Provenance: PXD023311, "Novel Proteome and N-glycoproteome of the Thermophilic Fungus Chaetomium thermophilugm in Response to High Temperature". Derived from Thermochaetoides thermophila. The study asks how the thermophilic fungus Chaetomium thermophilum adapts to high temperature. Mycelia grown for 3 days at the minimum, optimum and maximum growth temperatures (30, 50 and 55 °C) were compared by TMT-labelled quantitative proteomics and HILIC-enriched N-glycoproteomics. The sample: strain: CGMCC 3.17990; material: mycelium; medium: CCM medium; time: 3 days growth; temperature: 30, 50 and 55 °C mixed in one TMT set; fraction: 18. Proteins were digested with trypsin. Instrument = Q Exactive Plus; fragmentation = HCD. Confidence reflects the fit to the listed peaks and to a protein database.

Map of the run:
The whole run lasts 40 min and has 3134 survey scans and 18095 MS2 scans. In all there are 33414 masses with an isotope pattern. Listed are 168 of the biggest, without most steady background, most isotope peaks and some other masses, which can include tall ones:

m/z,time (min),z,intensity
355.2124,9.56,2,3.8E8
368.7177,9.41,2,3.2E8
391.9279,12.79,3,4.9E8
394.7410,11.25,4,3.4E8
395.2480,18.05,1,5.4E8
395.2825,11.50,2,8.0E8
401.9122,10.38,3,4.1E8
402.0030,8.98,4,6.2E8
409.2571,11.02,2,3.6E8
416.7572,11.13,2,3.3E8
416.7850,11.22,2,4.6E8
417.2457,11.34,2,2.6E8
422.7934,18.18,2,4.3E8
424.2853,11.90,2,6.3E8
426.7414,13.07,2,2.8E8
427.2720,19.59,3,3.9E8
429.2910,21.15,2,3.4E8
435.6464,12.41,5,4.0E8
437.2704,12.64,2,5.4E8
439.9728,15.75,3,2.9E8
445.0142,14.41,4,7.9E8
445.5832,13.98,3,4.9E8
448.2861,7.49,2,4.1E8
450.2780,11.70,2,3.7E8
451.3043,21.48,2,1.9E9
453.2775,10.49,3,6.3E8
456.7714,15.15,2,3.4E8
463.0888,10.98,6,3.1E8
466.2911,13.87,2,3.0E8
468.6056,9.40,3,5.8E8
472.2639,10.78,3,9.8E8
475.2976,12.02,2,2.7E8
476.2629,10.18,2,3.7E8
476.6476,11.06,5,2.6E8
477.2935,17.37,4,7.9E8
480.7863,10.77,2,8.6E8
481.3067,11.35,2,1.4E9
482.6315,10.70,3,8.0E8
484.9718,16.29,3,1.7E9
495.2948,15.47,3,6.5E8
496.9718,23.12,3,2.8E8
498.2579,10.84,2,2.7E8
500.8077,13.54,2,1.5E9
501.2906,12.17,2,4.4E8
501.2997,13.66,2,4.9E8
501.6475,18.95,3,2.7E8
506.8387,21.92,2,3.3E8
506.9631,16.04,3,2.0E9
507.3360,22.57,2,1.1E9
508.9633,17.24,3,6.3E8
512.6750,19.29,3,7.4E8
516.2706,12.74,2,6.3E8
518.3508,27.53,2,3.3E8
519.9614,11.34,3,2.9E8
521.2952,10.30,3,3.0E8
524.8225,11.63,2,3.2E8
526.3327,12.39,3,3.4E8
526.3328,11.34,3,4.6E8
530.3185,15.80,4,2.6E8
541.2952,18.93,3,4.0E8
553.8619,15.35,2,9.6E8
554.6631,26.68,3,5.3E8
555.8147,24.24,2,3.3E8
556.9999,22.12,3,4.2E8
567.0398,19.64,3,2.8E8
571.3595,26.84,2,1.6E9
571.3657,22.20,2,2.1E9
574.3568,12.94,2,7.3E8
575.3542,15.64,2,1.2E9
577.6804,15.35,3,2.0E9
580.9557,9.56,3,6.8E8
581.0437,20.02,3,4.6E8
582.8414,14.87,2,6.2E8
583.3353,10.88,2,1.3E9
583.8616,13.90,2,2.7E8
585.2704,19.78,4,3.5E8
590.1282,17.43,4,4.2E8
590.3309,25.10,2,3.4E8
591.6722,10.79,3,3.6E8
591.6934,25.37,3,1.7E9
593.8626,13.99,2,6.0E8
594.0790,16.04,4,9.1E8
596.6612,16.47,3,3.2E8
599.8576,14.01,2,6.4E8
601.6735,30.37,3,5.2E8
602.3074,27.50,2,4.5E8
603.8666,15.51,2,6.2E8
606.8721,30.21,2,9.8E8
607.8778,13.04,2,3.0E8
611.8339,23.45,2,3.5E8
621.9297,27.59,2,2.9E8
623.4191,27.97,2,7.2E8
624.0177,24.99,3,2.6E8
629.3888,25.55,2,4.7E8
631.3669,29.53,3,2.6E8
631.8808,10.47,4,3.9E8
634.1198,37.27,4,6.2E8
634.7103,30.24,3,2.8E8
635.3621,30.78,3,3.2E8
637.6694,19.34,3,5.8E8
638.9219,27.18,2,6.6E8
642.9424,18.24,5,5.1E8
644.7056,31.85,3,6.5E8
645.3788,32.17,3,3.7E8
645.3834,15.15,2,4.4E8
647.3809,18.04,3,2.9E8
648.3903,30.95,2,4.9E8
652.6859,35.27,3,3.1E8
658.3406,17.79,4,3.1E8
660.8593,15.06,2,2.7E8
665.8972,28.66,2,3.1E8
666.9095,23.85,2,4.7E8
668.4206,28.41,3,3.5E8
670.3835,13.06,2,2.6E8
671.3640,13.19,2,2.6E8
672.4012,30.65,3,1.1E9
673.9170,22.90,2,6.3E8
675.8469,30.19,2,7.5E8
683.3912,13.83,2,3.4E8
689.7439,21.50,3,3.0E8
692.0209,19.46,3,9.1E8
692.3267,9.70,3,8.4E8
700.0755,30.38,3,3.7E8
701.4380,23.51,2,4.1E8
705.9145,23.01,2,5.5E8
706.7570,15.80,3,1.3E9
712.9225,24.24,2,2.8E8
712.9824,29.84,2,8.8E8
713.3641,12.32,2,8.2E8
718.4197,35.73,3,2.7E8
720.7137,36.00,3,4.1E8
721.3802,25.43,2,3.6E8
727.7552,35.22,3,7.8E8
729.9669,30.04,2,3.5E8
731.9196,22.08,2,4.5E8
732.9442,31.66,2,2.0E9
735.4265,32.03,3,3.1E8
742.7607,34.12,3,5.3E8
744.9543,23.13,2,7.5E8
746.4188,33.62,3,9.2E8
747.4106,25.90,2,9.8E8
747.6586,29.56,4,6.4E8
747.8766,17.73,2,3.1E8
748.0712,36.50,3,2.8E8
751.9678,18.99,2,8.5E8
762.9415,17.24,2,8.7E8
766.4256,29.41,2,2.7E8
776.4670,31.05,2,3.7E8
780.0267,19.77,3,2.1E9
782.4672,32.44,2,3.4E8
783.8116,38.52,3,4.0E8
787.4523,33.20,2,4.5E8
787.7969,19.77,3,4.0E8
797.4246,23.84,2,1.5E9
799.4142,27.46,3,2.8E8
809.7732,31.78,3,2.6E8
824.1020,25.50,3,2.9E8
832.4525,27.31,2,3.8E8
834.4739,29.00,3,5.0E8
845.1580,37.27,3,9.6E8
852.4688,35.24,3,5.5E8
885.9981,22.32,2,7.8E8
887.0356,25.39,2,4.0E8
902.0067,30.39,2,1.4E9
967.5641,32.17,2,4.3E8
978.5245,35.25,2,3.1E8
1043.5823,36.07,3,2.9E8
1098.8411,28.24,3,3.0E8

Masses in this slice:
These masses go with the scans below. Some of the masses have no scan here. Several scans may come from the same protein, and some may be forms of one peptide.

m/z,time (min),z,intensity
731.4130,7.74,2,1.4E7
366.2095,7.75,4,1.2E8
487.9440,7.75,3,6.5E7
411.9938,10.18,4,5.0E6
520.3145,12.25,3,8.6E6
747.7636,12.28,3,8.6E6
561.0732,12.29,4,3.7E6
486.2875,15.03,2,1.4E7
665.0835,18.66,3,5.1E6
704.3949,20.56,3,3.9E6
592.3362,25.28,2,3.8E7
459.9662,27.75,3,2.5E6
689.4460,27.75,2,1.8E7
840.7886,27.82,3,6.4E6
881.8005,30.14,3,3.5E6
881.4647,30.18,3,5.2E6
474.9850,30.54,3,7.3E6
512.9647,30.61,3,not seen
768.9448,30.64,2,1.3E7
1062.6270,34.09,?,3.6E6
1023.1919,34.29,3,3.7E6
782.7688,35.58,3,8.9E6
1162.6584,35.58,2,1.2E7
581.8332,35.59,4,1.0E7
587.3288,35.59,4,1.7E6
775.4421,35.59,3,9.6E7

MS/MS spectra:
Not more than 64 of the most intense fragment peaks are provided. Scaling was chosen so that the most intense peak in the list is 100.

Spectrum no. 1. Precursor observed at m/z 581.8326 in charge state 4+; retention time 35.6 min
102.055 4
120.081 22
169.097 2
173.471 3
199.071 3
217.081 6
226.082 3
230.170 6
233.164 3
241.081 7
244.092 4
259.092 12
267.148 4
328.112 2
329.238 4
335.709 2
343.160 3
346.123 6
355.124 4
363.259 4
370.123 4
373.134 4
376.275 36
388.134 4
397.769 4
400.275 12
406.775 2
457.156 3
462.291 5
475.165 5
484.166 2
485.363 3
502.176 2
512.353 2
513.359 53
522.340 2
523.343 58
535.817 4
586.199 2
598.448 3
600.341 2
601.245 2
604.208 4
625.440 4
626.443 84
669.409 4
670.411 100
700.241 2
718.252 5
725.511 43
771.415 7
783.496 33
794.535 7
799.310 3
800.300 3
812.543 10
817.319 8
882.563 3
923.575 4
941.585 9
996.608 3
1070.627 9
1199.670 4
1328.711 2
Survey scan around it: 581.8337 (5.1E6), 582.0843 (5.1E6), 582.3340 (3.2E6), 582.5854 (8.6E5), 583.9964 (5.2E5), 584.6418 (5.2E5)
Annotated peaks: y1 +K[+229.1629] at 376.275 | y2 +F at 523.343 | y3 +F at 670.411 | y3²⁺ at 335.709 | y4 +I at 783.496 | y5 +V at 882.563 | y6 +N at 996.608 | b1 +[+229.1629]-V at 329.238 | b2 +A at 400.275 | b3 +L at 513.359 | b4 +L at 626.443 | b5 +V at 725.511 | b6 +S at 812.543 | b7 +E at 941.585 | b8 +E at 1070.627 | b9 +E at 1199.670 | b10 +E at 1328.711 | b6-H2O at 794.535 | b7-H2O at 923.575 | a3 at 485.363 | a4 at 598.448 | int SE-H2O at 199.071 | int SE at 217.081 | int EN-H2O at 226.082 | int EE-H2O at 241.081 | int EN at 244.092 | int EE at 259.092 | int SEE-H2O at 328.112 | int ENV at 343.160 | int SEE at 346.123 | int EEN-H2O at 355.124 | int EEE-H2O at 370.123 | int EEN at 373.134 | int EEE at 388.134 | int SEEE at 475.165 | int EEEN at 502.176 | imm. E at 102.055 | imm. F at 120.081 | intact tag at 230.170
Peptide call: [+229.1629]-VALLVSEEEENVIFFK[+229.1629]
Reliability: very high

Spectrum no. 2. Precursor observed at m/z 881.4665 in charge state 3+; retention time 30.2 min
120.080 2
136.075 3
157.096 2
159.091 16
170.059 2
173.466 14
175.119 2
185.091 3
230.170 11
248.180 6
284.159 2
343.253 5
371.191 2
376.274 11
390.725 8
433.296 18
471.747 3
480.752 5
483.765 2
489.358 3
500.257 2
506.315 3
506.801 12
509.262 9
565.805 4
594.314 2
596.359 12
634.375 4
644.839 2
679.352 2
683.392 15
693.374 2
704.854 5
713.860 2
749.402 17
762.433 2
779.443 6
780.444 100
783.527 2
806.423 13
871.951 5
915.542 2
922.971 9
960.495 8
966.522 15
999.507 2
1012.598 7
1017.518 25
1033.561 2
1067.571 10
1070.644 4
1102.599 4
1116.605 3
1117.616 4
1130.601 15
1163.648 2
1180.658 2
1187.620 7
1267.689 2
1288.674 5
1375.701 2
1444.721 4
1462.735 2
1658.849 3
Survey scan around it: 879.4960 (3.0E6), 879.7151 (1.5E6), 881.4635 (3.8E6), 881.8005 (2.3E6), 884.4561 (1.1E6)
Annotated peaks: y1 +K[+229.1629] at 376.274 | y2 +G at 433.296 | y3 +Y at 596.359 | y4 +S at 683.392 | y5 +P at 780.444 | y5²⁺ at 390.725 | y6 +W at 966.522 | y6²⁺ at 483.765 | y7 +T at 1067.571 | y8 +L at 1180.658 | y9 +S at 1267.689 | b1 +[+229.1629]-I at 343.253 | b2 +Y at 506.315 | b3 +Q at 634.375 | b4 +D at 749.402 | b5 +G at 806.423 | b7 +PG at 960.495 | b8 +G at 1017.518 | b9 +L at 1130.601 | b10 +G at 1187.620 | b11 +T at 1288.674 | b12 +S at 1375.701 | b13 +S at 1462.735 | y5-H2O at 762.433 | b8-H2O at 999.507 | b13-H2O at 1444.721 | b15-H2O at 1658.849 | a9 at 1102.599 | int PS-CO at 157.096 | int PS at 185.091 | imm. Y at 136.075 | imm. W at 159.091 | intact tag at 230.170
Peptide call: [+229.1629]-IYQDGPGGLGTSSLTWPSYGK[+229.1629]
Reliability: very high

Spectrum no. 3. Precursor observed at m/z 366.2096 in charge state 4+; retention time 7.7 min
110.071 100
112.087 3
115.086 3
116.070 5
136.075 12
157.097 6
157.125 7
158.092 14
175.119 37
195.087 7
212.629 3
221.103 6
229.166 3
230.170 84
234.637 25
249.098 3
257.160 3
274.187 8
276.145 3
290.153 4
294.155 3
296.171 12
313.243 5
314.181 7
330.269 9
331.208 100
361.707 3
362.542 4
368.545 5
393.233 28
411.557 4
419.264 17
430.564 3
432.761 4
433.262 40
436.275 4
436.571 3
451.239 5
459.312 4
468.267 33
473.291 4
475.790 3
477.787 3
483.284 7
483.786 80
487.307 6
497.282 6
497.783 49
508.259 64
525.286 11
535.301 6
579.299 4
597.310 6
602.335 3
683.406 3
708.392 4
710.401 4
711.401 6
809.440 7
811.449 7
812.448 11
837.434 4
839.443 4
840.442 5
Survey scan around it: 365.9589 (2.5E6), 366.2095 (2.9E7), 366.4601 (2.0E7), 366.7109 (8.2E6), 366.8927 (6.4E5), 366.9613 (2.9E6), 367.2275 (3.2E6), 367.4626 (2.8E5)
Annotated peaks: y1 +R at 175.119 | y2 +V at 274.187 | y3 +G at 331.208 | y4 +H at 468.267 | y4²⁺ at 234.637 | y5 +E at 597.310 | y6²⁺ +K[+229.1629] at 477.787 | y7²⁺ +D at 535.301 | b1 +[+229.1629]-Y at 393.233 | b2 +D at 508.259 | b3²⁺ +K[+229.1629] at 433.262 | b4²⁺ +E at 497.783 | y1-NH3 at 158.092 | y2-NH3 at 257.160 | y3-NH3 at 314.181 | y4-NH3 at 451.239 | y5-H2O at 579.299 | y5-H2O²⁺ at 290.153 | precursor-H2O⁴⁺ at 361.707 | int GV at 157.097 | int HG at 195.087 | int HGV at 294.155 | int K[+229.1629]E-CO at 459.312 | int DK[+229.1629] at 473.291 | int K[+229.1629]E at 487.307 | int DK[+229.1629]E at 602.335 | imm. H at 110.071 | imm. R-NH3 at 112.087 | imm. Y at 136.075 | intact tag at 230.170
Peptide call: [+229.1629]-YDK[+229.1629]EHGVR
Reliability: very high

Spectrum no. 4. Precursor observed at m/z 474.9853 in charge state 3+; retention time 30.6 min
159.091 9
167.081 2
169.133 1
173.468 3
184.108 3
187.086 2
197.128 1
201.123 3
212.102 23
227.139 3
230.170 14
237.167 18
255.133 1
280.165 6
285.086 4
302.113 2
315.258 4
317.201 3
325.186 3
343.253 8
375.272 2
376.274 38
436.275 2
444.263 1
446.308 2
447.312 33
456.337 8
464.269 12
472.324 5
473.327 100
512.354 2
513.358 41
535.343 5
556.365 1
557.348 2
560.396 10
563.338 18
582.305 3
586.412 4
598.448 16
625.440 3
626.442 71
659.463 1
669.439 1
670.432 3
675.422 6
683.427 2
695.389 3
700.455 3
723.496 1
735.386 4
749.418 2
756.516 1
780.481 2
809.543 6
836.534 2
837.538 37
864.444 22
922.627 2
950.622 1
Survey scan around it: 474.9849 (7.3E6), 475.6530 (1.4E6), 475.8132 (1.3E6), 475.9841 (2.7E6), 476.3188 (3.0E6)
Annotated peaks: y1 +K[+229.1629] at 376.274 | y2 +P at 473.327 | y2²⁺ at 237.167 | y3 +L at 586.412 | y4 +N at 700.455 | b1 +[+229.1629]-I at 343.253 | b2 +L at 456.337 | b3 +G at 513.358 | b4 +L at 626.442 | b5 +P at 723.496 | b6 +N at 837.538 | b7 +L at 950.622 | y4-NH3 at 683.427 | y5-NH3 at 780.481 | a1 at 315.258 | a4 at 598.448 | a6 at 809.543 | a7 at 922.627 | int PN-CO at 184.108 | int PN at 212.102 | int LPN at 325.186 | intact tag at 230.170
Peptide call: [+229.1629]-ILGLPNLPK[+229.1629]
Reliability: very high
Probably mixed in: [+229.1629]-SFVWDIAK[+229.1629], charge 3, m/z 475.28; its peaks: y2 at 447.312 | b2 at 464.269 | y3 at 560.396 | b3 at 563.338 | y4 at 675.422 | b4 at 749.418 | b5 at 864.444

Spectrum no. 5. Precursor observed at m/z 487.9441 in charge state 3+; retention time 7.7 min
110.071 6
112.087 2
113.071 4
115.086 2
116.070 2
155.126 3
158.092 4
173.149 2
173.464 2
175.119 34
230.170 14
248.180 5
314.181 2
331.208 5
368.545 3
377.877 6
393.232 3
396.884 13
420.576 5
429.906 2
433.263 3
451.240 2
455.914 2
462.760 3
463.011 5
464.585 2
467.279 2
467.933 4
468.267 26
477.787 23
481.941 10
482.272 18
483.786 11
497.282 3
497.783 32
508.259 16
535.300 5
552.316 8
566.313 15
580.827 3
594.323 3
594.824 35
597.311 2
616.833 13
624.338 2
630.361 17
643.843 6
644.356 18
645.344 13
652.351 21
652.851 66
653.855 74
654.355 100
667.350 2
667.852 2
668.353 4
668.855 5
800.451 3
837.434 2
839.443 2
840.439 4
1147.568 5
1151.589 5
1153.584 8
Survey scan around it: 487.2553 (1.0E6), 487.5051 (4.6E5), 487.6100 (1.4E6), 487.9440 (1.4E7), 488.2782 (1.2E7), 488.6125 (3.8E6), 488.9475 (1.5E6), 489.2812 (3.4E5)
Same neutral mass as scan 3, at another charge and at about the same time. Recurring here: that scan's b3²⁺, b4²⁺, y1, y3, y4, y5, y6²⁺ and y7²⁺.
Annotated peaks: y1 +R at 175.119 | y3 +GV at 331.208 | y4 +H at 468.267 | y5 +E at 597.311 | y6²⁺ +K[+229.1629] at 477.787 | y7²⁺ +D at 535.300 | b1 +[+229.1629]-Y at 393.232 | b2 +D at 508.259 | b3²⁺ +K[+229.1629] at 433.263 | b4²⁺ +E at 497.783 | b5²⁺ +H at 566.313 | b6²⁺ +G at 594.824 | b7²⁺ +V at 644.356 | y1-NH3 at 158.092 | y3-NH3 at 314.181 | y4-NH3 at 451.240 | precursor-H2O³⁺ at 481.941 | precursor-NH3³⁺ at 482.272 | imm. H at 110.071 | imm. R-NH3 at 112.087 | intact tag at 230.170
Peptide call: [+229.1629]-YDK[+229.1629]EHGVR
Reliability: very high

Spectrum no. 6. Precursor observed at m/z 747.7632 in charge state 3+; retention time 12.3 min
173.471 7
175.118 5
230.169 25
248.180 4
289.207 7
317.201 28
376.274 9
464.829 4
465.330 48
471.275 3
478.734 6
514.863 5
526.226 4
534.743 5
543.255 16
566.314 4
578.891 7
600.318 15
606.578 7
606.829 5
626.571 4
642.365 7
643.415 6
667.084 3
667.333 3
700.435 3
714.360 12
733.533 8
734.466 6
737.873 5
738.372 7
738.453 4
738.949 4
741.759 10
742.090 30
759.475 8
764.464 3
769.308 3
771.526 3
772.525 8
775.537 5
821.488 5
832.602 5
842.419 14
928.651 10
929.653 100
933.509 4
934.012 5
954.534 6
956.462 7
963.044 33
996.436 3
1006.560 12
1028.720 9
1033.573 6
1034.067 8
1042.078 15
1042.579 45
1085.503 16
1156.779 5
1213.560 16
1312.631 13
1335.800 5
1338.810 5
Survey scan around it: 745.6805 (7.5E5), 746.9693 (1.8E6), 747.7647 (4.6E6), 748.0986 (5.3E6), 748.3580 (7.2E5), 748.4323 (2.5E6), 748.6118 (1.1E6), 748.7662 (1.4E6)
Annotated peaks: y1 +K[+229.1629] at 376.274 | y2 +K[+229.1629] at 733.533 | y3 +V at 832.602 | y4 +P at 929.653 | y4²⁺ at 465.330 | y5 +V at 1028.720 | y5²⁺ at 514.863 | y6 +Q at 1156.779 | y6²⁺ at 578.891 | y7²⁺ +E at 643.415 | y8²⁺ +N at 700.435 | y9²⁺ +Q at 764.464 | y10²⁺ +N at 821.488 | y13²⁺ +PGE at 963.044 | y13³⁺ at 642.365 | b1 +[+229.1629]-S at 317.201 | b3 +PG at 471.275 | b4 +E at 600.318 | b5 +N at 714.360 | b6 +Q at 842.419 | b7 +N at 956.462 | b8 +E at 1085.503 | b9 +Q at 1213.560 | b10 +V at 1312.631 | b13²⁺ +PVK[+229.1629] at 933.509 | y13-NH3²⁺ at 954.534 | a1 at 289.207 | precursor-H2O³⁺ at 741.759 | precursor-NH3³⁺ at 742.090 | int PGENQ at 526.226 | intact tag at 230.169 | b13²⁺ M+1 at 934.012
Peptide call: [+229.1629]-SPGENQNEQVPVK[+229.1629]K[+229.1629]
Reliability: very high

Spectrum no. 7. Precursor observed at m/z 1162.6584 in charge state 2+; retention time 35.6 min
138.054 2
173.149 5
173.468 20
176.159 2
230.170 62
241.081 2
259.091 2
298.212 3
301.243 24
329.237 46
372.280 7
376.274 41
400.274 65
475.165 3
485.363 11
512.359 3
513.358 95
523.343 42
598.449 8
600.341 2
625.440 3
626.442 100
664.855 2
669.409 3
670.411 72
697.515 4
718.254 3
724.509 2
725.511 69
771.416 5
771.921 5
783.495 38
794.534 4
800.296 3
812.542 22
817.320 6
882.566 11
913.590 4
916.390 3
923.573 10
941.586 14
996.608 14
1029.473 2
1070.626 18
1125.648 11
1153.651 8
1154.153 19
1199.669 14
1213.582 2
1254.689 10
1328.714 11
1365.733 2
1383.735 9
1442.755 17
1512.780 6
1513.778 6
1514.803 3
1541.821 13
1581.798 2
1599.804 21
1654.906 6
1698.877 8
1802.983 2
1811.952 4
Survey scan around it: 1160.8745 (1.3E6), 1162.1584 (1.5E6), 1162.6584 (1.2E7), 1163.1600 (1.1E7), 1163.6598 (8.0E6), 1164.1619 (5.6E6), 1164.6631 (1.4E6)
Same neutral mass as scan 1, at another charge and at about the same time. The peaks in common include that scan's b9, b10, y1, y2, y3, y4, y5 and y6.
Annotated peaks: y1 +K[+229.1629] at 376.274 | y2 +F at 523.343 | y3 +F at 670.411 | y4 +I at 783.495 | y5 +V at 882.566 | y6 +N at 996.608 | y7 +E at 1125.648 | y8 +E at 1254.689 | y9 +E at 1383.735 | y10 +E at 1512.780 | y11 +S at 1599.804 | y12 +V at 1698.877 | y13 +L at 1811.952 | b1 +[+229.1629]-V at 329.237 | b2 +A at 400.274 | b3 +L at 513.358 | b4 +L at 626.442 | b5 +V at 725.511 | b6 +S at 812.542 | b7 +E at 941.586 | b8 +E at 1070.626 | b9 +E at 1199.669 | b10 +E at 1328.714 | b11 +N at 1442.755 | b12 +V at 1541.821 | b13 +I at 1654.906 | y9-H2O at 1365.733 | y11-H2O at 1581.798 | b6-H2O at 794.534 | b7-H2O at 923.573 | a1 at 301.243 | a2 at 372.280 | a3 at 485.363 | a4 at 598.449 | a5 at 697.515 | a7 at 913.590 | precursor-H2O²⁺ at 1153.651 | precursor-NH3²⁺ at 1154.153 | int EE-H2O at 241.081 | int EE at 259.091 | int ALL at 298.212 | int SEEE at 475.165 | intact tag at 230.170 | y10 M+1 at 1513.778
Peptide call: [+229.1629]-VALLVSEEEENVIFFK[+229.1629]
Reliability: very high

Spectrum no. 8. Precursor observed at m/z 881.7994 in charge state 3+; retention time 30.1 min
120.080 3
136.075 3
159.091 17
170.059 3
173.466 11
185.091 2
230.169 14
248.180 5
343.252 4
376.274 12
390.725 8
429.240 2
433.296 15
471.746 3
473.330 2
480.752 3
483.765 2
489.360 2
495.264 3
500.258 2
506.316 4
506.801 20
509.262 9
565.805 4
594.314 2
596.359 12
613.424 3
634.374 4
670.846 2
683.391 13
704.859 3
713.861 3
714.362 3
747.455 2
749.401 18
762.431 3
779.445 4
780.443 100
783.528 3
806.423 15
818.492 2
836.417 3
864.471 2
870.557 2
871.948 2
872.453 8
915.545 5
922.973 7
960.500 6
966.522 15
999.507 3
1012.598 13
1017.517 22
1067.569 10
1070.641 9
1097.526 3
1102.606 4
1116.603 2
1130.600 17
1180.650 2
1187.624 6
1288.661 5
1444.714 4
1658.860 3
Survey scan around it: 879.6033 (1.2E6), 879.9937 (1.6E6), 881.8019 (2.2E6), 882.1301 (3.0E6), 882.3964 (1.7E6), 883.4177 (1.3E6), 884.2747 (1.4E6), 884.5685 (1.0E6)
Annotated peaks: y1 +K[+229.1629] at 376.274 | y2 +G at 433.296 | y3 +Y at 596.359 | y4 +S at 683.391 | y5 +P at 780.443 | y5²⁺ at 390.725 | y6 +W at 966.522 | y6²⁺ at 483.765 | y7 +T at 1067.569 | y8 +L at 1180.650 | b1 +[+229.1629]-I at 343.252 | b2 +Y at 506.316 | b3 +Q at 634.374 | b4 +D at 749.401 | b5 +G at 806.423 | b7 +PG at 960.500 | b8 +G at 1017.517 | b9 +L at 1130.600 | b10 +G at 1187.624 | b11 +T at 1288.661 | y5-H2O at 762.431 | b8-H2O at 999.507 | b13-H2O at 1444.714 | b15-H2O at 1658.860 | a9 at 1102.606 | int PS at 185.091 | imm. Y at 136.075 | imm. W at 159.091 | intact tag at 230.169
Peptide call: [+229.1629]-IYQDGPGGLGTSSLTWPSYGK[+229.1629] at M+1
Reliability: very high

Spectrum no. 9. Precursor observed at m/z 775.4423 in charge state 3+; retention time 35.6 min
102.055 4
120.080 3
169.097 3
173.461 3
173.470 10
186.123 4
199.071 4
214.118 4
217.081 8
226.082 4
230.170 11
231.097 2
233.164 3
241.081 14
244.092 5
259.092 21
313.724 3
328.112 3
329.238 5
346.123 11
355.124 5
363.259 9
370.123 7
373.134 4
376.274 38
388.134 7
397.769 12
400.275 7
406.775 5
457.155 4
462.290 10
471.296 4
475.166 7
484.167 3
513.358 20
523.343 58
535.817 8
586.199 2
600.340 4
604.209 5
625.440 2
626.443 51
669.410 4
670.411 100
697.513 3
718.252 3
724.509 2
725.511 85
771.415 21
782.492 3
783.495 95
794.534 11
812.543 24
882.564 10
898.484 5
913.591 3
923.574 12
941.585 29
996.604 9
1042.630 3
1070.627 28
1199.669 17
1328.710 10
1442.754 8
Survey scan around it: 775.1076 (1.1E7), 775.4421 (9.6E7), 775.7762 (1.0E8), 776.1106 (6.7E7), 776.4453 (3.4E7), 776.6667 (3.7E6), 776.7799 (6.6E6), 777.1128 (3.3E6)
The same neutral mass as scan 7, in a different charge state and at about the same time. The peaks in common include that scan's b10, b11, y1, y2, y3, y4, y5 and y6.
Annotated peaks: y1 +K[+229.1629] at 376.274 | y2 +F at 523.343 | y3 +F at 670.411 | y4 +I at 783.495 | y5 +V at 882.564 | y6 +N at 996.604 | b1 +[+229.1629]-V at 329.238 | b2 +A at 400.275 | b3 +L at 513.358 | b4 +L at 626.443 | b5 +V at 725.511 | b6 +S at 812.543 | b7 +E at 941.585 | b8 +E at 1070.627 | b9 +E at 1199.669 | b10 +E at 1328.710 | b11 +N at 1442.754 | b6-H2O at 794.534 | b7-H2O at 923.574 | a5 at 697.513 | a7 at 913.591 | a8 at 1042.630 | int NV-CO at 186.123 | int SE-H2O at 199.071 | int NV at 214.118 | int SE at 217.081 | int EN-H2O at 226.082 | int EE-CO at 231.097 | int EE-H2O at 241.081 | int EN at 244.092 | int EE at 259.092 | int SEE-H2O at 328.112 | int SEE at 346.123 | int EEN-H2O at 355.124 | int EEE-H2O at 370.123 | int EEN at 373.134 | int EEE at 388.134 | int SEEE at 475.166 | imm. E at 102.055 | imm. F at 120.080 | intact tag at 230.170
Peptide call: [+229.1629]-VALLVSEEEENVIFFK[+229.1629]
Reliability: very high

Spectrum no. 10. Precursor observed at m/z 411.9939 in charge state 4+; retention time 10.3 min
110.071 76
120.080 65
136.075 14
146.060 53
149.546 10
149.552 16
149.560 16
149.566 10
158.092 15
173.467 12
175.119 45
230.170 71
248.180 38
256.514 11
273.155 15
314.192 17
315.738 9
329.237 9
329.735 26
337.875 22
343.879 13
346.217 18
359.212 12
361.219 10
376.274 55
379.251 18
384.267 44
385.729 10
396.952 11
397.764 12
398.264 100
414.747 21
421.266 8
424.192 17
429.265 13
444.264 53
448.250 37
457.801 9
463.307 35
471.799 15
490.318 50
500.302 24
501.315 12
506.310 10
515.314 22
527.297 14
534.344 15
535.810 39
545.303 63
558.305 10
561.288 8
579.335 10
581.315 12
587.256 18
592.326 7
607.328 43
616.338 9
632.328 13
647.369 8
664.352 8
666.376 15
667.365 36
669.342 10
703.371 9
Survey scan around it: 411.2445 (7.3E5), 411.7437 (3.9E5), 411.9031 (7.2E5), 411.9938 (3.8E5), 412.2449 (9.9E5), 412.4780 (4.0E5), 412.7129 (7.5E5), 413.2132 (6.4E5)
Annotated peaks: y1 +R at 175.119 | y3 +SV at 361.219 | y4 +S at 448.250 | y5 +P at 545.303 | y5²⁺ at 273.155 | y6 +A at 616.338 | y7 +S at 703.371 | b2²⁺ +[+229.1629]-K[+229.1629]A at 329.735 | b3²⁺ +H at 398.264 | b4²⁺ +F at 471.799 | b5²⁺ +S at 515.314 | b5³⁺ at 343.879 | y1-NH3 at 158.092 | y5-H2O at 527.297 | b5-H2O²⁺ at 506.310 | imm. H at 110.071 | imm. F at 120.080 | intact tag at 230.170
Peptide call: [+229.1629]-K[+229.1629]AHFSAPSSVR
Reliability: very high

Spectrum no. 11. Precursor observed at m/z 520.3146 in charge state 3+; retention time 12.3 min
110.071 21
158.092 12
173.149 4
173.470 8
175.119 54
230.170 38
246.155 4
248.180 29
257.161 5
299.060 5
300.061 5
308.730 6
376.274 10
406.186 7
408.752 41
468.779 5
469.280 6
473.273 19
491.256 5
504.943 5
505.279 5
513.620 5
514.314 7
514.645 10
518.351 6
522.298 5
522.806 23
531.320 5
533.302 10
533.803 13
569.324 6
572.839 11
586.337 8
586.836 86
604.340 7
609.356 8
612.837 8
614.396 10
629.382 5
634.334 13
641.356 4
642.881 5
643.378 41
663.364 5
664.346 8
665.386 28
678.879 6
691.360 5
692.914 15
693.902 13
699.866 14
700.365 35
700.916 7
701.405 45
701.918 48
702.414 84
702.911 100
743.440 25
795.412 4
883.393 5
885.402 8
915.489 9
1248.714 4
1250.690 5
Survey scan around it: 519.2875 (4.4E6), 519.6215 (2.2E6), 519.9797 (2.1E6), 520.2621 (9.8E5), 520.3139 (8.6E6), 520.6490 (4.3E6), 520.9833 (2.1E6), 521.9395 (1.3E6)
Annotated peaks: y1 +R at 175.119 | y5 at 614.396 | y6 +E at 743.440 | y7 +D[+57.0215] at 915.489 | b3²⁺ +[+229.1629]-K[+229.1629]GD[+57.0215] at 408.752 | b4²⁺ +E at 473.273 | b5²⁺ +V at 522.806 | b6²⁺ +Q at 586.836 | b7²⁺ +I at 643.378 | b8²⁺ +V at 692.914 | y1-NH3 at 158.092 | y2-NH3 at 257.161 | precursor-H2O³⁺ at 514.314 | intact tag at 230.170 | precursor-H2O³⁺ M+1 at 514.645
Peptide call: [+229.1629]-K[+229.1629]GD[+57.0215]EVQIVR
Reliability: high

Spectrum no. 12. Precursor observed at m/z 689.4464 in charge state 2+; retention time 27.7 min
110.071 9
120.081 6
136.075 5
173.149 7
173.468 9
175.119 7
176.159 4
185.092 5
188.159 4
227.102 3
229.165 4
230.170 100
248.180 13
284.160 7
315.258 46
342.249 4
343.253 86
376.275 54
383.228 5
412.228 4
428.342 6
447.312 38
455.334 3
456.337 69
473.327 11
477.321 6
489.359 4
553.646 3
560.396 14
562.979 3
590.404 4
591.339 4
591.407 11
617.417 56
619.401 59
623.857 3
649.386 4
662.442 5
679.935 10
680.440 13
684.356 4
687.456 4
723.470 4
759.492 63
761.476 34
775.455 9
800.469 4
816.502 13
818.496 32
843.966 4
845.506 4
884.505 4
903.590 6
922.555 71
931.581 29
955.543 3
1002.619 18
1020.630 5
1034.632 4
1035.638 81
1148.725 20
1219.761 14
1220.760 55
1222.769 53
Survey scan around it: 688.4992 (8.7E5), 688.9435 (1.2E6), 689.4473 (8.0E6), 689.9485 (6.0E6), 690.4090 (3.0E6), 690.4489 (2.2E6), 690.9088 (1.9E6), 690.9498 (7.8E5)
Annotated peaks: y1 +K[+229.1629] at 376.275 | y2 +A at 447.312 | y3 +L at 560.396 | y4 +G at 617.417 | y6 +AA at 759.492 | y7 +Y at 922.555 | y8 +L at 1035.638 | b1 +[+229.1629]-I at 343.253 | b2 +L at 456.337 | b3 +Y at 619.401 | b5 +AA at 761.476 | b6 +G at 818.496 | b7 +L at 931.581 | b8 +A at 1002.619 | a1 at 315.258 | a2 at 428.342 | a3 at 591.407 | a7 at 903.590 | precursor-H2O²⁺ at 680.440 | imm. Y at 136.075 | intact tag at 230.170
Peptide call: [+229.1629]-ILYAAGLAK[+229.1629]
Reliability: very high
Probably mixed in: [+229.1629]-TM[+15.9949]LLALTGTTPEITK[+229.1629], charge 3, m/z 688.74; its peaks: y2 at 477.321 | y3 at 590.404 | b3 at 591.339 | b5 at 775.455 | y5 at 816.502

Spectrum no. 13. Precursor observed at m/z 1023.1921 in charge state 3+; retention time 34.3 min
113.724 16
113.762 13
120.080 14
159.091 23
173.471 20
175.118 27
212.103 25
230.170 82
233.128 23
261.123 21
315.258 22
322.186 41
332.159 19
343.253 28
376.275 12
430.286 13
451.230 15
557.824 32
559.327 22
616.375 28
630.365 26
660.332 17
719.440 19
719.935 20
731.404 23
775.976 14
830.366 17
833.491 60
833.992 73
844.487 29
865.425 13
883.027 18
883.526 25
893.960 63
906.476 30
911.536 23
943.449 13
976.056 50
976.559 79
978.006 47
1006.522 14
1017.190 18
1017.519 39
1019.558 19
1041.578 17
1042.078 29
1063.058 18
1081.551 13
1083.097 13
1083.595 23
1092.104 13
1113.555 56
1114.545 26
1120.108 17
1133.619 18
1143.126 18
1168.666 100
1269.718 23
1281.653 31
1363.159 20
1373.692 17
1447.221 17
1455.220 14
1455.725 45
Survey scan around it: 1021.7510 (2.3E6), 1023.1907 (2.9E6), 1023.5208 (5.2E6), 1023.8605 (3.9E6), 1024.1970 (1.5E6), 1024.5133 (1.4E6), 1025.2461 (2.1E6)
Annotated peaks: y1 +R at 175.118 | y2 +F at 322.186 | y3 +E at 451.230 | y6 +SYE at 830.366 | y7 +L at 943.449 | y9 +GL at 1113.555 | y13²⁺ at 893.960 | y16²⁺ +LFD at 1081.551 | y21²⁺ at 1363.159 | b1 +[+229.1629]-I at 343.253 | b2 +S at 430.286 | b3 +E at 559.327 | b4 +A at 630.365 | b6 +FE at 906.476 | b7 +L at 1019.558 | b9 +FD at 1281.653 | b13²⁺ at 978.006 | b14²⁺ +G at 1006.522 | b15²⁺ +L at 1063.058 | b20²⁺ at 1373.692 | b21²⁺ +F at 1447.221 | a1 at 315.258 | precursor-H2O³⁺ at 1017.190 | precursor-NH3³⁺ at 1017.519 | imm. F at 120.080 | intact tag at 230.170
Peptide call: [+229.1629]-ISEAFELFDSNK[+229.1629]DGLLSYEEFR
Reliability: very high

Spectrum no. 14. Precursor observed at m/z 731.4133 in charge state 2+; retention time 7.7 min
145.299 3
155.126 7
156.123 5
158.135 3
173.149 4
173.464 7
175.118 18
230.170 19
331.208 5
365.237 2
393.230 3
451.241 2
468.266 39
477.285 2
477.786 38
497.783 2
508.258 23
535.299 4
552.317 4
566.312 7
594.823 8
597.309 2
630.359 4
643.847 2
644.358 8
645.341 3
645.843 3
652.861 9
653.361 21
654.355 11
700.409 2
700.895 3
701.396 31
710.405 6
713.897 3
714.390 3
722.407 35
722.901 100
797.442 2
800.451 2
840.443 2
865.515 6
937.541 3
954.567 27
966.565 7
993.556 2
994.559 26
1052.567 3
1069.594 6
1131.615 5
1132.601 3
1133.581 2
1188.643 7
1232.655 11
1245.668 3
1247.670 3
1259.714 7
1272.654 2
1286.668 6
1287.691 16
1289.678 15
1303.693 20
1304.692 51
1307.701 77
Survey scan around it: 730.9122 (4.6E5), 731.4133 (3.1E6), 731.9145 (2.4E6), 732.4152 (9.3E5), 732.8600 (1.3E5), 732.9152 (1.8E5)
Same neutral mass as scan 5, at another charge and at about the same time. Shared peaks include that scan's b6²⁺, b7²⁺, y1, y3, y4, y5, y6²⁺ and y7²⁺.
Annotated peaks: y1 +R at 175.118 | y3 +GV at 331.208 | y4 +H at 468.266 | y5 +E at 597.309 | y6 +K[+229.1629] at 954.567 | y6²⁺ at 477.786 | y7 +D at 1069.594 | y7²⁺ at 535.299 | b1 +[+229.1629]-Y at 393.230 | b2 +D at 508.258 | b3 +K[+229.1629] at 865.515 | b4 +E at 994.559 | b4²⁺ at 497.783 | b5 +H at 1131.615 | b5²⁺ at 566.312 | b6 +G at 1188.643 | b6²⁺ at 594.823 | b7²⁺ +V at 644.358 | y4-NH3 at 451.241 | y6-NH3 at 937.541 | y7-NH3 at 1052.567 | a1 at 365.237 | a4 at 966.565 | precursor-H2O²⁺ at 722.407 | precursor-NH3²⁺ at 722.901 | intact tag at 230.170
Peptide call: [+229.1629]-YDK[+229.1629]EHGVR
Reliability: very high

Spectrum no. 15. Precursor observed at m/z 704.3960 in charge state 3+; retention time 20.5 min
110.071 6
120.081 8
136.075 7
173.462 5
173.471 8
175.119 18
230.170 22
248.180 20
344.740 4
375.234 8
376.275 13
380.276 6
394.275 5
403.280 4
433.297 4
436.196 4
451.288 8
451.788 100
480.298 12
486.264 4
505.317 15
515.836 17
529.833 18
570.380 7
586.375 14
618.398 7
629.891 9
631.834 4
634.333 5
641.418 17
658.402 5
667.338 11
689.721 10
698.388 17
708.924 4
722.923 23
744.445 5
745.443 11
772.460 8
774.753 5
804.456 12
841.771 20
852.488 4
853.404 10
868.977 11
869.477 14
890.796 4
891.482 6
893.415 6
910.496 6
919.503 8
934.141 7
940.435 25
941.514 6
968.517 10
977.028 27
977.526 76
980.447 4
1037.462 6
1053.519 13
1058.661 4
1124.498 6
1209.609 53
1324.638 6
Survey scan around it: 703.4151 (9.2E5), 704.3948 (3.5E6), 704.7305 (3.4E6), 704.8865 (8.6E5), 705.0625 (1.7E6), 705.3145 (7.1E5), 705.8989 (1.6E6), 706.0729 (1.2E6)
Annotated peaks: y1 +R at 175.119 | y3 +TV at 375.234 | y5 +YE at 667.338 | y7 +GE at 853.404 | y8 +S at 940.435 | y9 +L at 1053.519 | y11 +GV at 1209.609 | y12 +N[+0.9840] at 1324.638 | b2²⁺ +[+229.1629]-TK[+229.1629] at 344.740 | b3²⁺ +V at 394.275 | b4²⁺ +N[+0.9840] at 451.788 | b5²⁺ +G at 480.298 | b6 +V at 1058.661 | b6²⁺ at 529.833 | b7²⁺ +L at 586.375 | b8²⁺ +S at 629.891 | b9²⁺ +G at 658.402 | b10²⁺ +E at 722.923 | b11²⁺ +Y at 804.456 | b12²⁺ +E at 868.977 | b13²⁺ +T at 919.503 | y4-H2O at 486.264 | b13-H2O²⁺ at 910.496 | precursor-H2O³⁺ at 698.388 | imm. Y at 136.075 | intact tag at 230.170 | b12²⁺ M+1 at 869.477
Peptide call: [+229.1629]-TK[+229.1629]VN[+0.9840]GVLSGEYETVR
Reliability: very high

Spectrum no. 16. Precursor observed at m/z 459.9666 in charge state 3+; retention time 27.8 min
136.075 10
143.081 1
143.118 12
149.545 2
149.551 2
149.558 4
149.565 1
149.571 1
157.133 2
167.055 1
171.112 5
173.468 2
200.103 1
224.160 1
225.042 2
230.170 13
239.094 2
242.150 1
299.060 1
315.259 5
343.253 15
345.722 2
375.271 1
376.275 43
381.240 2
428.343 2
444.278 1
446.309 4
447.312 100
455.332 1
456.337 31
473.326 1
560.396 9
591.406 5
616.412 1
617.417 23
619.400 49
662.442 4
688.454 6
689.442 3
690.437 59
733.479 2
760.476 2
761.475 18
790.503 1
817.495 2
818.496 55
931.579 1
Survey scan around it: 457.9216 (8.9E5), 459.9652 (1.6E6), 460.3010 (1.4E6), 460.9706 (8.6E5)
The same neutral mass as scan 12, in a different charge state and at about the same time. The peaks in common include that scan's b3, b5, b6, b7, y1, y2, y3 and y4.
Annotated peaks: y1 +K[+229.1629] at 376.275 | y2 +A at 447.312 | y2²⁺ at 224.160 | y3 +L at 560.396 | y4 +G at 617.417 | y5 +A at 688.454 | b1 +[+229.1629]-I at 343.253 | b2 +L at 456.337 | b3 +Y at 619.400 | b4 +A at 690.437 | b5 +A at 761.475 | b6 +G at 818.496 | b7 +L at 931.579 | a1 at 315.259 | a2 at 428.343 | a3 at 591.406 | a4 at 662.442 | a5 at 733.479 | a6 at 790.503 | precursor²⁺ at 689.442 | int AA at 143.081 | int GL-CO at 143.118 | int GL at 171.112 | int AAG at 200.103 | int AGL at 242.150 | imm. Y at 136.075 | intact tag at 230.170
Peptide call: [+229.1629]-ILYAAGLAK[+229.1629]
Reliability: very high

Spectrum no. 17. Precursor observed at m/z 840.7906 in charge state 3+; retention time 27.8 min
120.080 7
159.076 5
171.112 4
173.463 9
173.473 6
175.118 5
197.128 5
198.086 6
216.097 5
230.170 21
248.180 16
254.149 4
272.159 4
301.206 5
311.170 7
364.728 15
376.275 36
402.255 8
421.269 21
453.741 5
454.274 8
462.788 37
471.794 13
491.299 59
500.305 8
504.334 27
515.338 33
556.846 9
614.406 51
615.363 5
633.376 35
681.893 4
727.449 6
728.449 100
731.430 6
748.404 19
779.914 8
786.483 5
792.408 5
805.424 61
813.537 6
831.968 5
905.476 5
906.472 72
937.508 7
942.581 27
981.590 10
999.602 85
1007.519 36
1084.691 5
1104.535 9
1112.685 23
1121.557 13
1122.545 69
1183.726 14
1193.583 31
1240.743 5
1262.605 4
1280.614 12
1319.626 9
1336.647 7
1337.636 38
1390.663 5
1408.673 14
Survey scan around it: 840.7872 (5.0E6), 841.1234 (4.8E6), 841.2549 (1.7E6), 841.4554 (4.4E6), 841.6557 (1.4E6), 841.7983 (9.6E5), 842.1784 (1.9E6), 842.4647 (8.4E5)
Annotated peaks: y1 +K[+229.1629] at 376.275 | y2 +Q at 504.334 | y3 +E at 633.376 | y4 +D at 748.404 | y5 +G at 805.424 | y6 +T at 906.472 | y6²⁺ at 453.741 | y7 +T at 1007.519 | y8 +N[+0.9840] at 1122.545 | y9 +A at 1193.583 | y10 +S at 1280.614 | y11 +G at 1337.636 | y12 +A at 1408.673 | b1 +[+229.1629]-A at 301.206 | b2 +T at 402.255 | b3 +L at 515.338 | b4 +V at 614.406 | b5 +N at 728.449 | b7 +LT at 942.581 | b8 +G at 999.602 | b9 +L at 1112.685 | b10 +A at 1183.726 | b11 +G at 1240.743 | y3-H2O at 615.363 | y8-H2O at 1104.535 | y10-H2O at 1262.605 | y11-H2O at 1319.626 | y12-H2O at 1390.663 | b8-H2O at 981.590 | a9 at 1084.691 | int TG at 159.076 | int GL at 171.112 | int AGS-H2O at 198.086 | int AGS at 216.097 | int LTG-H2O at 254.149 | int LTG at 272.159 | intact tag at 230.170
Peptide call: [+229.1629]-ATLVNLTGLAGSAN[+0.9840]TTGDEQK[+229.1629]
Reliability: very high

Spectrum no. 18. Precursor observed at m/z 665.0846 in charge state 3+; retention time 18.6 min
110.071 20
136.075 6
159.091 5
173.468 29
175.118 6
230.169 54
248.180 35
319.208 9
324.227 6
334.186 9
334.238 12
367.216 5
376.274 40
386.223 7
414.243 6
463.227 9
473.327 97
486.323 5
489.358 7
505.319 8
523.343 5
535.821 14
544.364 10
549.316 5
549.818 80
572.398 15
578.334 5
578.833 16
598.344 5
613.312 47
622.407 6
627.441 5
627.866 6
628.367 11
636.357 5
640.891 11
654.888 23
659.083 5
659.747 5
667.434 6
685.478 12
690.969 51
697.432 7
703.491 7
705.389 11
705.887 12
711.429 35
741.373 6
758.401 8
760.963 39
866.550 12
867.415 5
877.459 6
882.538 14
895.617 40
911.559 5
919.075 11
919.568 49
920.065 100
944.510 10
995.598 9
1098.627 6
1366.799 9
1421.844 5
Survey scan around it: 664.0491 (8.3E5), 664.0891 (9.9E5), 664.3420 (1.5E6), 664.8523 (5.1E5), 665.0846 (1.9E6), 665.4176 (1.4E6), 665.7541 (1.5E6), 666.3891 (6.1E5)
Annotated peaks: y1 +K[+229.1629] at 376.274 | y2 +P at 473.327 | y3 +V at 572.398 | y4 +L at 685.478 | y6 +PI at 895.617 | y9²⁺ +GAK[+229.1629] at 690.969 | b5 at 613.312 | b7 +GA at 741.373 | b8 +K[+229.1629] at 1098.627 | b8²⁺ at 549.818 | b9²⁺ +P at 598.344 | b10²⁺ +I at 654.888 | b11 +L at 1421.844 | b11²⁺ at 711.429 | b12²⁺ +V at 760.963 | precursor-H2O³⁺ at 659.083 | int PIL at 324.227 | int GAK[+229.1629] at 486.323 | intact tag at 230.169
Peptide call: [+229.1629]-GGGPDGAK[+229.1629]PILVPK[+229.1629]
Reliability: very high

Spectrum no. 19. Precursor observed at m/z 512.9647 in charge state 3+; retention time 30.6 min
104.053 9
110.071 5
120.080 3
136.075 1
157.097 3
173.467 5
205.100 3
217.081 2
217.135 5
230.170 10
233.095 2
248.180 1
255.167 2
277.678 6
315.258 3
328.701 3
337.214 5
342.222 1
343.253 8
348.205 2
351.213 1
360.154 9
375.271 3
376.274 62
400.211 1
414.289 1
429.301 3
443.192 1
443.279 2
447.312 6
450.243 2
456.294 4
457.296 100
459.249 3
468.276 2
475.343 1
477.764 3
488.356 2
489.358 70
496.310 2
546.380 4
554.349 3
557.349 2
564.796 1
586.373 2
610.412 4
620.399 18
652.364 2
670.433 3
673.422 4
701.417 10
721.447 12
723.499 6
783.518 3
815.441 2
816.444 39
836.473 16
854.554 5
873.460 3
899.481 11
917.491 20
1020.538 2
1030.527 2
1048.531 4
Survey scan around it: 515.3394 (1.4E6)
Annotated peaks: y1 +K[+229.1629] at 376.274 | y2 +I at 489.358 | y3 +M at 620.399 | y4 +T at 721.447 | y5 +D at 836.473 | b1 +[+229.1629]-L at 343.253 | b2 +N at 457.296 | b3 +P at 554.349 | b4 +F at 701.417 | b5 +D at 816.444 | b6 +T at 917.491 | b7 +M at 1048.531 | b6-H2O at 899.481 | b7-H2O at 1030.527 | a1 at 315.258 | a2 at 429.301 | a4 at 673.422 | a7 at 1020.538 | int TM-CO at 205.100 | int DT at 217.081 | int TM at 233.095 | int PFD at 360.154 | imm. M at 104.053 | imm. F at 120.080 | intact tag at 230.170
Peptide call: [+229.1629]-LNPFDTMIK[+229.1629]
Reliability: very high

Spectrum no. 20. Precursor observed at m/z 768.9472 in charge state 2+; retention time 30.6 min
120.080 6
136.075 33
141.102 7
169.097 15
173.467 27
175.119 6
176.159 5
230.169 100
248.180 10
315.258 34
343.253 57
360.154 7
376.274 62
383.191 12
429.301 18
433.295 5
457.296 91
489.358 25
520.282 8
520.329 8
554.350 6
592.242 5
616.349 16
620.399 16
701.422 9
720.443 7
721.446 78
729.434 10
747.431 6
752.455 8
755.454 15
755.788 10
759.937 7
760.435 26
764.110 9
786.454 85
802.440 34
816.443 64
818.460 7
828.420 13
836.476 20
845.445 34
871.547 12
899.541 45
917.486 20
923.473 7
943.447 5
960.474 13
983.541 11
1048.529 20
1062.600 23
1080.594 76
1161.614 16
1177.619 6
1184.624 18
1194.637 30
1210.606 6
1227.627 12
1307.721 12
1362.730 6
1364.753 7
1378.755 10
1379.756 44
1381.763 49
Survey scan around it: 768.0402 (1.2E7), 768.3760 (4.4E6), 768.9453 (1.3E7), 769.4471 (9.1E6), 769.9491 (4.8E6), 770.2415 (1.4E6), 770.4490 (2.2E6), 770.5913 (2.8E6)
The same neutral mass as scan 19, at another charge and at about the same time. Shared peaks include that scan's b5, b6, b7, y1, y2, y3, y4 and y5.
Annotated peaks: y1 +K[+229.1629] at 376.274 | y2 +I at 489.358 | y3 +M at 620.399 | y4 +T at 721.446 | y5 +D at 836.476 | y6 +F at 983.541 | y7 +P at 1080.594 | y8 +N at 1194.637 | b1 +[+229.1629]-L at 343.253 | b2 +N at 457.296 | b3 +P at 554.350 | b4 +F at 701.422 | b5 +D at 816.443 | b6 +T at 917.486 | b7 +M at 1048.529 | b8 +I at 1161.614 | y5-H2O at 818.460 | y8-NH3 at 1177.619 | a1 at 315.258 | a2 at 429.301 | precursor-H2O²⁺ at 759.937 | precursor-NH3²⁺ at 760.435 | int PFD at 360.154 | int PFDTM at 592.242 | imm. F at 120.080 | intact tag at 230.169
Peptide call: [+229.1629]-LNPFDTMIK[+229.1629]
Reliability: very high

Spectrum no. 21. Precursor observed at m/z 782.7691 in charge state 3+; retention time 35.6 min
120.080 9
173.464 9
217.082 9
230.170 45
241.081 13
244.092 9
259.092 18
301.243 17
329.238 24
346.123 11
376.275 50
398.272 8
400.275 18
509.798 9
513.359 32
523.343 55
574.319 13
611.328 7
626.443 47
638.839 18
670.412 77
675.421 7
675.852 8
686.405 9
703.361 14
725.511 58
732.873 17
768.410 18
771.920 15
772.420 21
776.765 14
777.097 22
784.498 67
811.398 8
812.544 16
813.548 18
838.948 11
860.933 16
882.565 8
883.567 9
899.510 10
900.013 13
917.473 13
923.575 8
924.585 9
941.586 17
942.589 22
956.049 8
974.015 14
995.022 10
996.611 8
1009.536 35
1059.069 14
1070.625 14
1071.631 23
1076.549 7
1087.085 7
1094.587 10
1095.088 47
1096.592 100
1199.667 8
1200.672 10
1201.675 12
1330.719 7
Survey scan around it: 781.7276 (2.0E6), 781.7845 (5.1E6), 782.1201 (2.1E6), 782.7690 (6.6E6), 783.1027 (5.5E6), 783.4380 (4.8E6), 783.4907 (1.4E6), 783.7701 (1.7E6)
Relative to scan 9, this peptide measures about 21.98 Da heavier. Recurring here: scan 9's b7, b8, b9, y1, y2, y3, y5 and y6.
Annotated peaks: y1 +K[+229.1629] at 376.275 | y2 +F at 523.343 | y3 +F at 670.412 | y5 +VI at 882.565 | y6 +N at 996.611 | y7²⁺ +E[+21.9819] at 574.319 | y8²⁺ +E at 638.839 | y9²⁺ +E at 703.361 | y11²⁺ +SE at 811.398 | y12²⁺ +V at 860.933 | y13²⁺ +L at 917.473 | y14²⁺ +L at 974.015 | y15²⁺ +A at 1009.536 | b1 +[+229.1629]-V at 329.238 | b2 +A at 400.275 | b3 +L at 513.359 | b4 +L at 626.443 | b5 +V at 725.511 | b6 +S at 812.544 | b7 +E at 941.586 | b8 +E at 1070.625 | b9 +E at 1199.667 | b7-H2O at 923.575 | a1 at 301.243 | precursor-H2O³⁺ at 776.765 | precursor-NH3³⁺ at 777.097 | int SE at 217.082 | int EE-H2O at 241.081 | int EE at 259.092 | int SEE at 346.123 | imm. F at 120.080 | intact tag at 230.170 | y5 M+1 at 883.567 | b7-H2O M+1 at 924.585 | b9 M+1 at 1200.672 | b9 M+2 at 1201.675
Peptide call: [+229.1629]-VALLVSEEEENVIFFK[+229.1629] and a sodium ion in place of a proton (+21.982 Da), position not fixed by the fragments
Reliability: high

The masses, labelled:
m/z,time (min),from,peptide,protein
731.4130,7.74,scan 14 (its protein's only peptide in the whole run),[+229.1629]-YDK[+229.1629]EHGVR,Phosphomannomutase (G0SBJ8) (rests on one peptide)
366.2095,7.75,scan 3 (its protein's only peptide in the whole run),[+229.1629]-YDK[+229.1629]EHGVR,Phosphomannomutase (G0SBJ8) (rests on one peptide)
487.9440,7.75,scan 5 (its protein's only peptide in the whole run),[+229.1629]-YDK[+229.1629]EHGVR,Phosphomannomutase (G0SBJ8) (rests on one peptide)
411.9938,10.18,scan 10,[+229.1629]-K[+229.1629]AHFSAPSSVR,60S ribosomal protein L26-like protein (G0RYN9)
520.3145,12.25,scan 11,[+229.1629]-K[+229.1629]GD[+57.0215]EVQIVR,60S ribosomal protein L26-like protein (G0RYN9)
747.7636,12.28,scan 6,[+229.1629]-SPGENQNEQVPVK[+229.1629]K[+229.1629],Uncharacterized protein (G0SBX7)
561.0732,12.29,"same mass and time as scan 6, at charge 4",[+229.1629]-SPGENQNEQVPVK[+229.1629]K[+229.1629],Uncharacterized protein (G0SBX7)
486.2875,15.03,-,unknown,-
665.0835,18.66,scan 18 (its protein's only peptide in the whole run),[+229.1629]-GGGPDGAK[+229.1629]PILVPK[+229.1629],Putative cytochrome P450 protein (G0S158) (rests on one peptide)
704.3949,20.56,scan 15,[+229.1629]-TK[+229.1629]VN[+0.9840]GVLSGEYETVR,lytic cellulose monooxygenase (C4-dehydrogenating) (G0SB71)
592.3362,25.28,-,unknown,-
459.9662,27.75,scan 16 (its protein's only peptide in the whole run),[+229.1629]-ILYAAGLAK[+229.1629],Tyrosine--tRNA ligase (G0SD63) (rests on one peptide)
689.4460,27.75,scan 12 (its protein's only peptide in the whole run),[+229.1629]-ILYAAGLAK[+229.1629],Tyrosine--tRNA ligase (G0SD63) (rests on one peptide)
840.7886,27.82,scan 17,[+229.1629]-ATLVNLTGLAGSAN[+0.9840]TTGDEQK[+229.1629],"Fructose-1,6-bisphosphatase (G0SAJ0)"
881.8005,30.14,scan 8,[+229.1629]-IYQDGPGGLGTSSLTWPSYGK[+229.1629] at M+1,lytic cellulose monooxygenase (C4-dehydrogenating) (G0SB71)
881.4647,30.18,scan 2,[+229.1629]-IYQDGPGGLGTSSLTWPSYGK[+229.1629],lytic cellulose monooxygenase (C4-dehydrogenating) (G0SB71)
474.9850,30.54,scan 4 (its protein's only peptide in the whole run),[+229.1629]-ILGLPNLPK[+229.1629],Mitochondrial import inner membrane translocase subunit TIM54 (G0S6N2) (rests on one peptide)
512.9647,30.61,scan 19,[+229.1629]-LNPFDTMIK[+229.1629],Uncharacterized protein (G0SBX7)
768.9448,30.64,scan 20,[+229.1629]-LNPFDTMIK[+229.1629],Uncharacterized protein (G0SBX7)
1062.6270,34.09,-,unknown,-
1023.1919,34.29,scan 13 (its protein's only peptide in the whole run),[+229.1629]-ISEAFELFDSNK[+229.1629]DGLLSYEEFR,Calmodulin (G0SAR7) (rests on one peptide)
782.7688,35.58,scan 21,"[+229.1629]-VALLVSEEEENVIFFK[+229.1629] plus a sodium ion in place of a proton (+21.982 Da), site not determined","Fructose-1,6-bisphosphatase (G0SAJ0)"
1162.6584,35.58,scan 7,[+229.1629]-VALLVSEEEENVIFFK[+229.1629],"Fructose-1,6-bisphosphatase (G0SAJ0)"
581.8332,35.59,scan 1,[+229.1629]-VALLVSEEEENVIFFK[+229.1629],"Fructose-1,6-bisphosphatase (G0SAJ0)"
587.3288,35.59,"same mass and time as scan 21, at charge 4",[+229.1629]-VALLVSEEEENVIFFK[+229.1629] + a sodium ion in place of a proton (+21.982 Da) (site open),"Fructose-1,6-bisphosphatase (G0SAJ0)"
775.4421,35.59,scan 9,[+229.1629]-VALLVSEEEENVIFFK[+229.1629],"Fructose-1,6-bisphosphatase (G0SAJ0)"

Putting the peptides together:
- Scans 1, 7, 9, 17 and 21: 2 peptides of Fructose-1,6-bisphosphatase (CTHT_0042460, G0SAJ0, Chaetomium thermophilum). These scans cover residues 61-81 and 101-116 of its 354 residues.
- Scans 2, 8 and 15: 2 peptides of lytic cellulose monooxygenase (C4-dehydrogenating) (CTHT_0049120, G0SB71, Chaetomium thermophilum). These scans cover residues 24-38 and 120-140 of its 233 residues.
- Scans 6, 19 and 20: 2 peptides of Uncharacterized protein (CTHT_0055160, G0SBX7, Chaetomium thermophilum). These scans cover residues 90-98 and 218-231 of its 605 residues.
- Scans 10 and 11: 2 peptides of 60S ribosomal protein L26-like protein (CTHT_0007360, G0RYN9, Chaetomium thermophilum). These scans cover residues 16-26 and 51-59 of its 138 residues.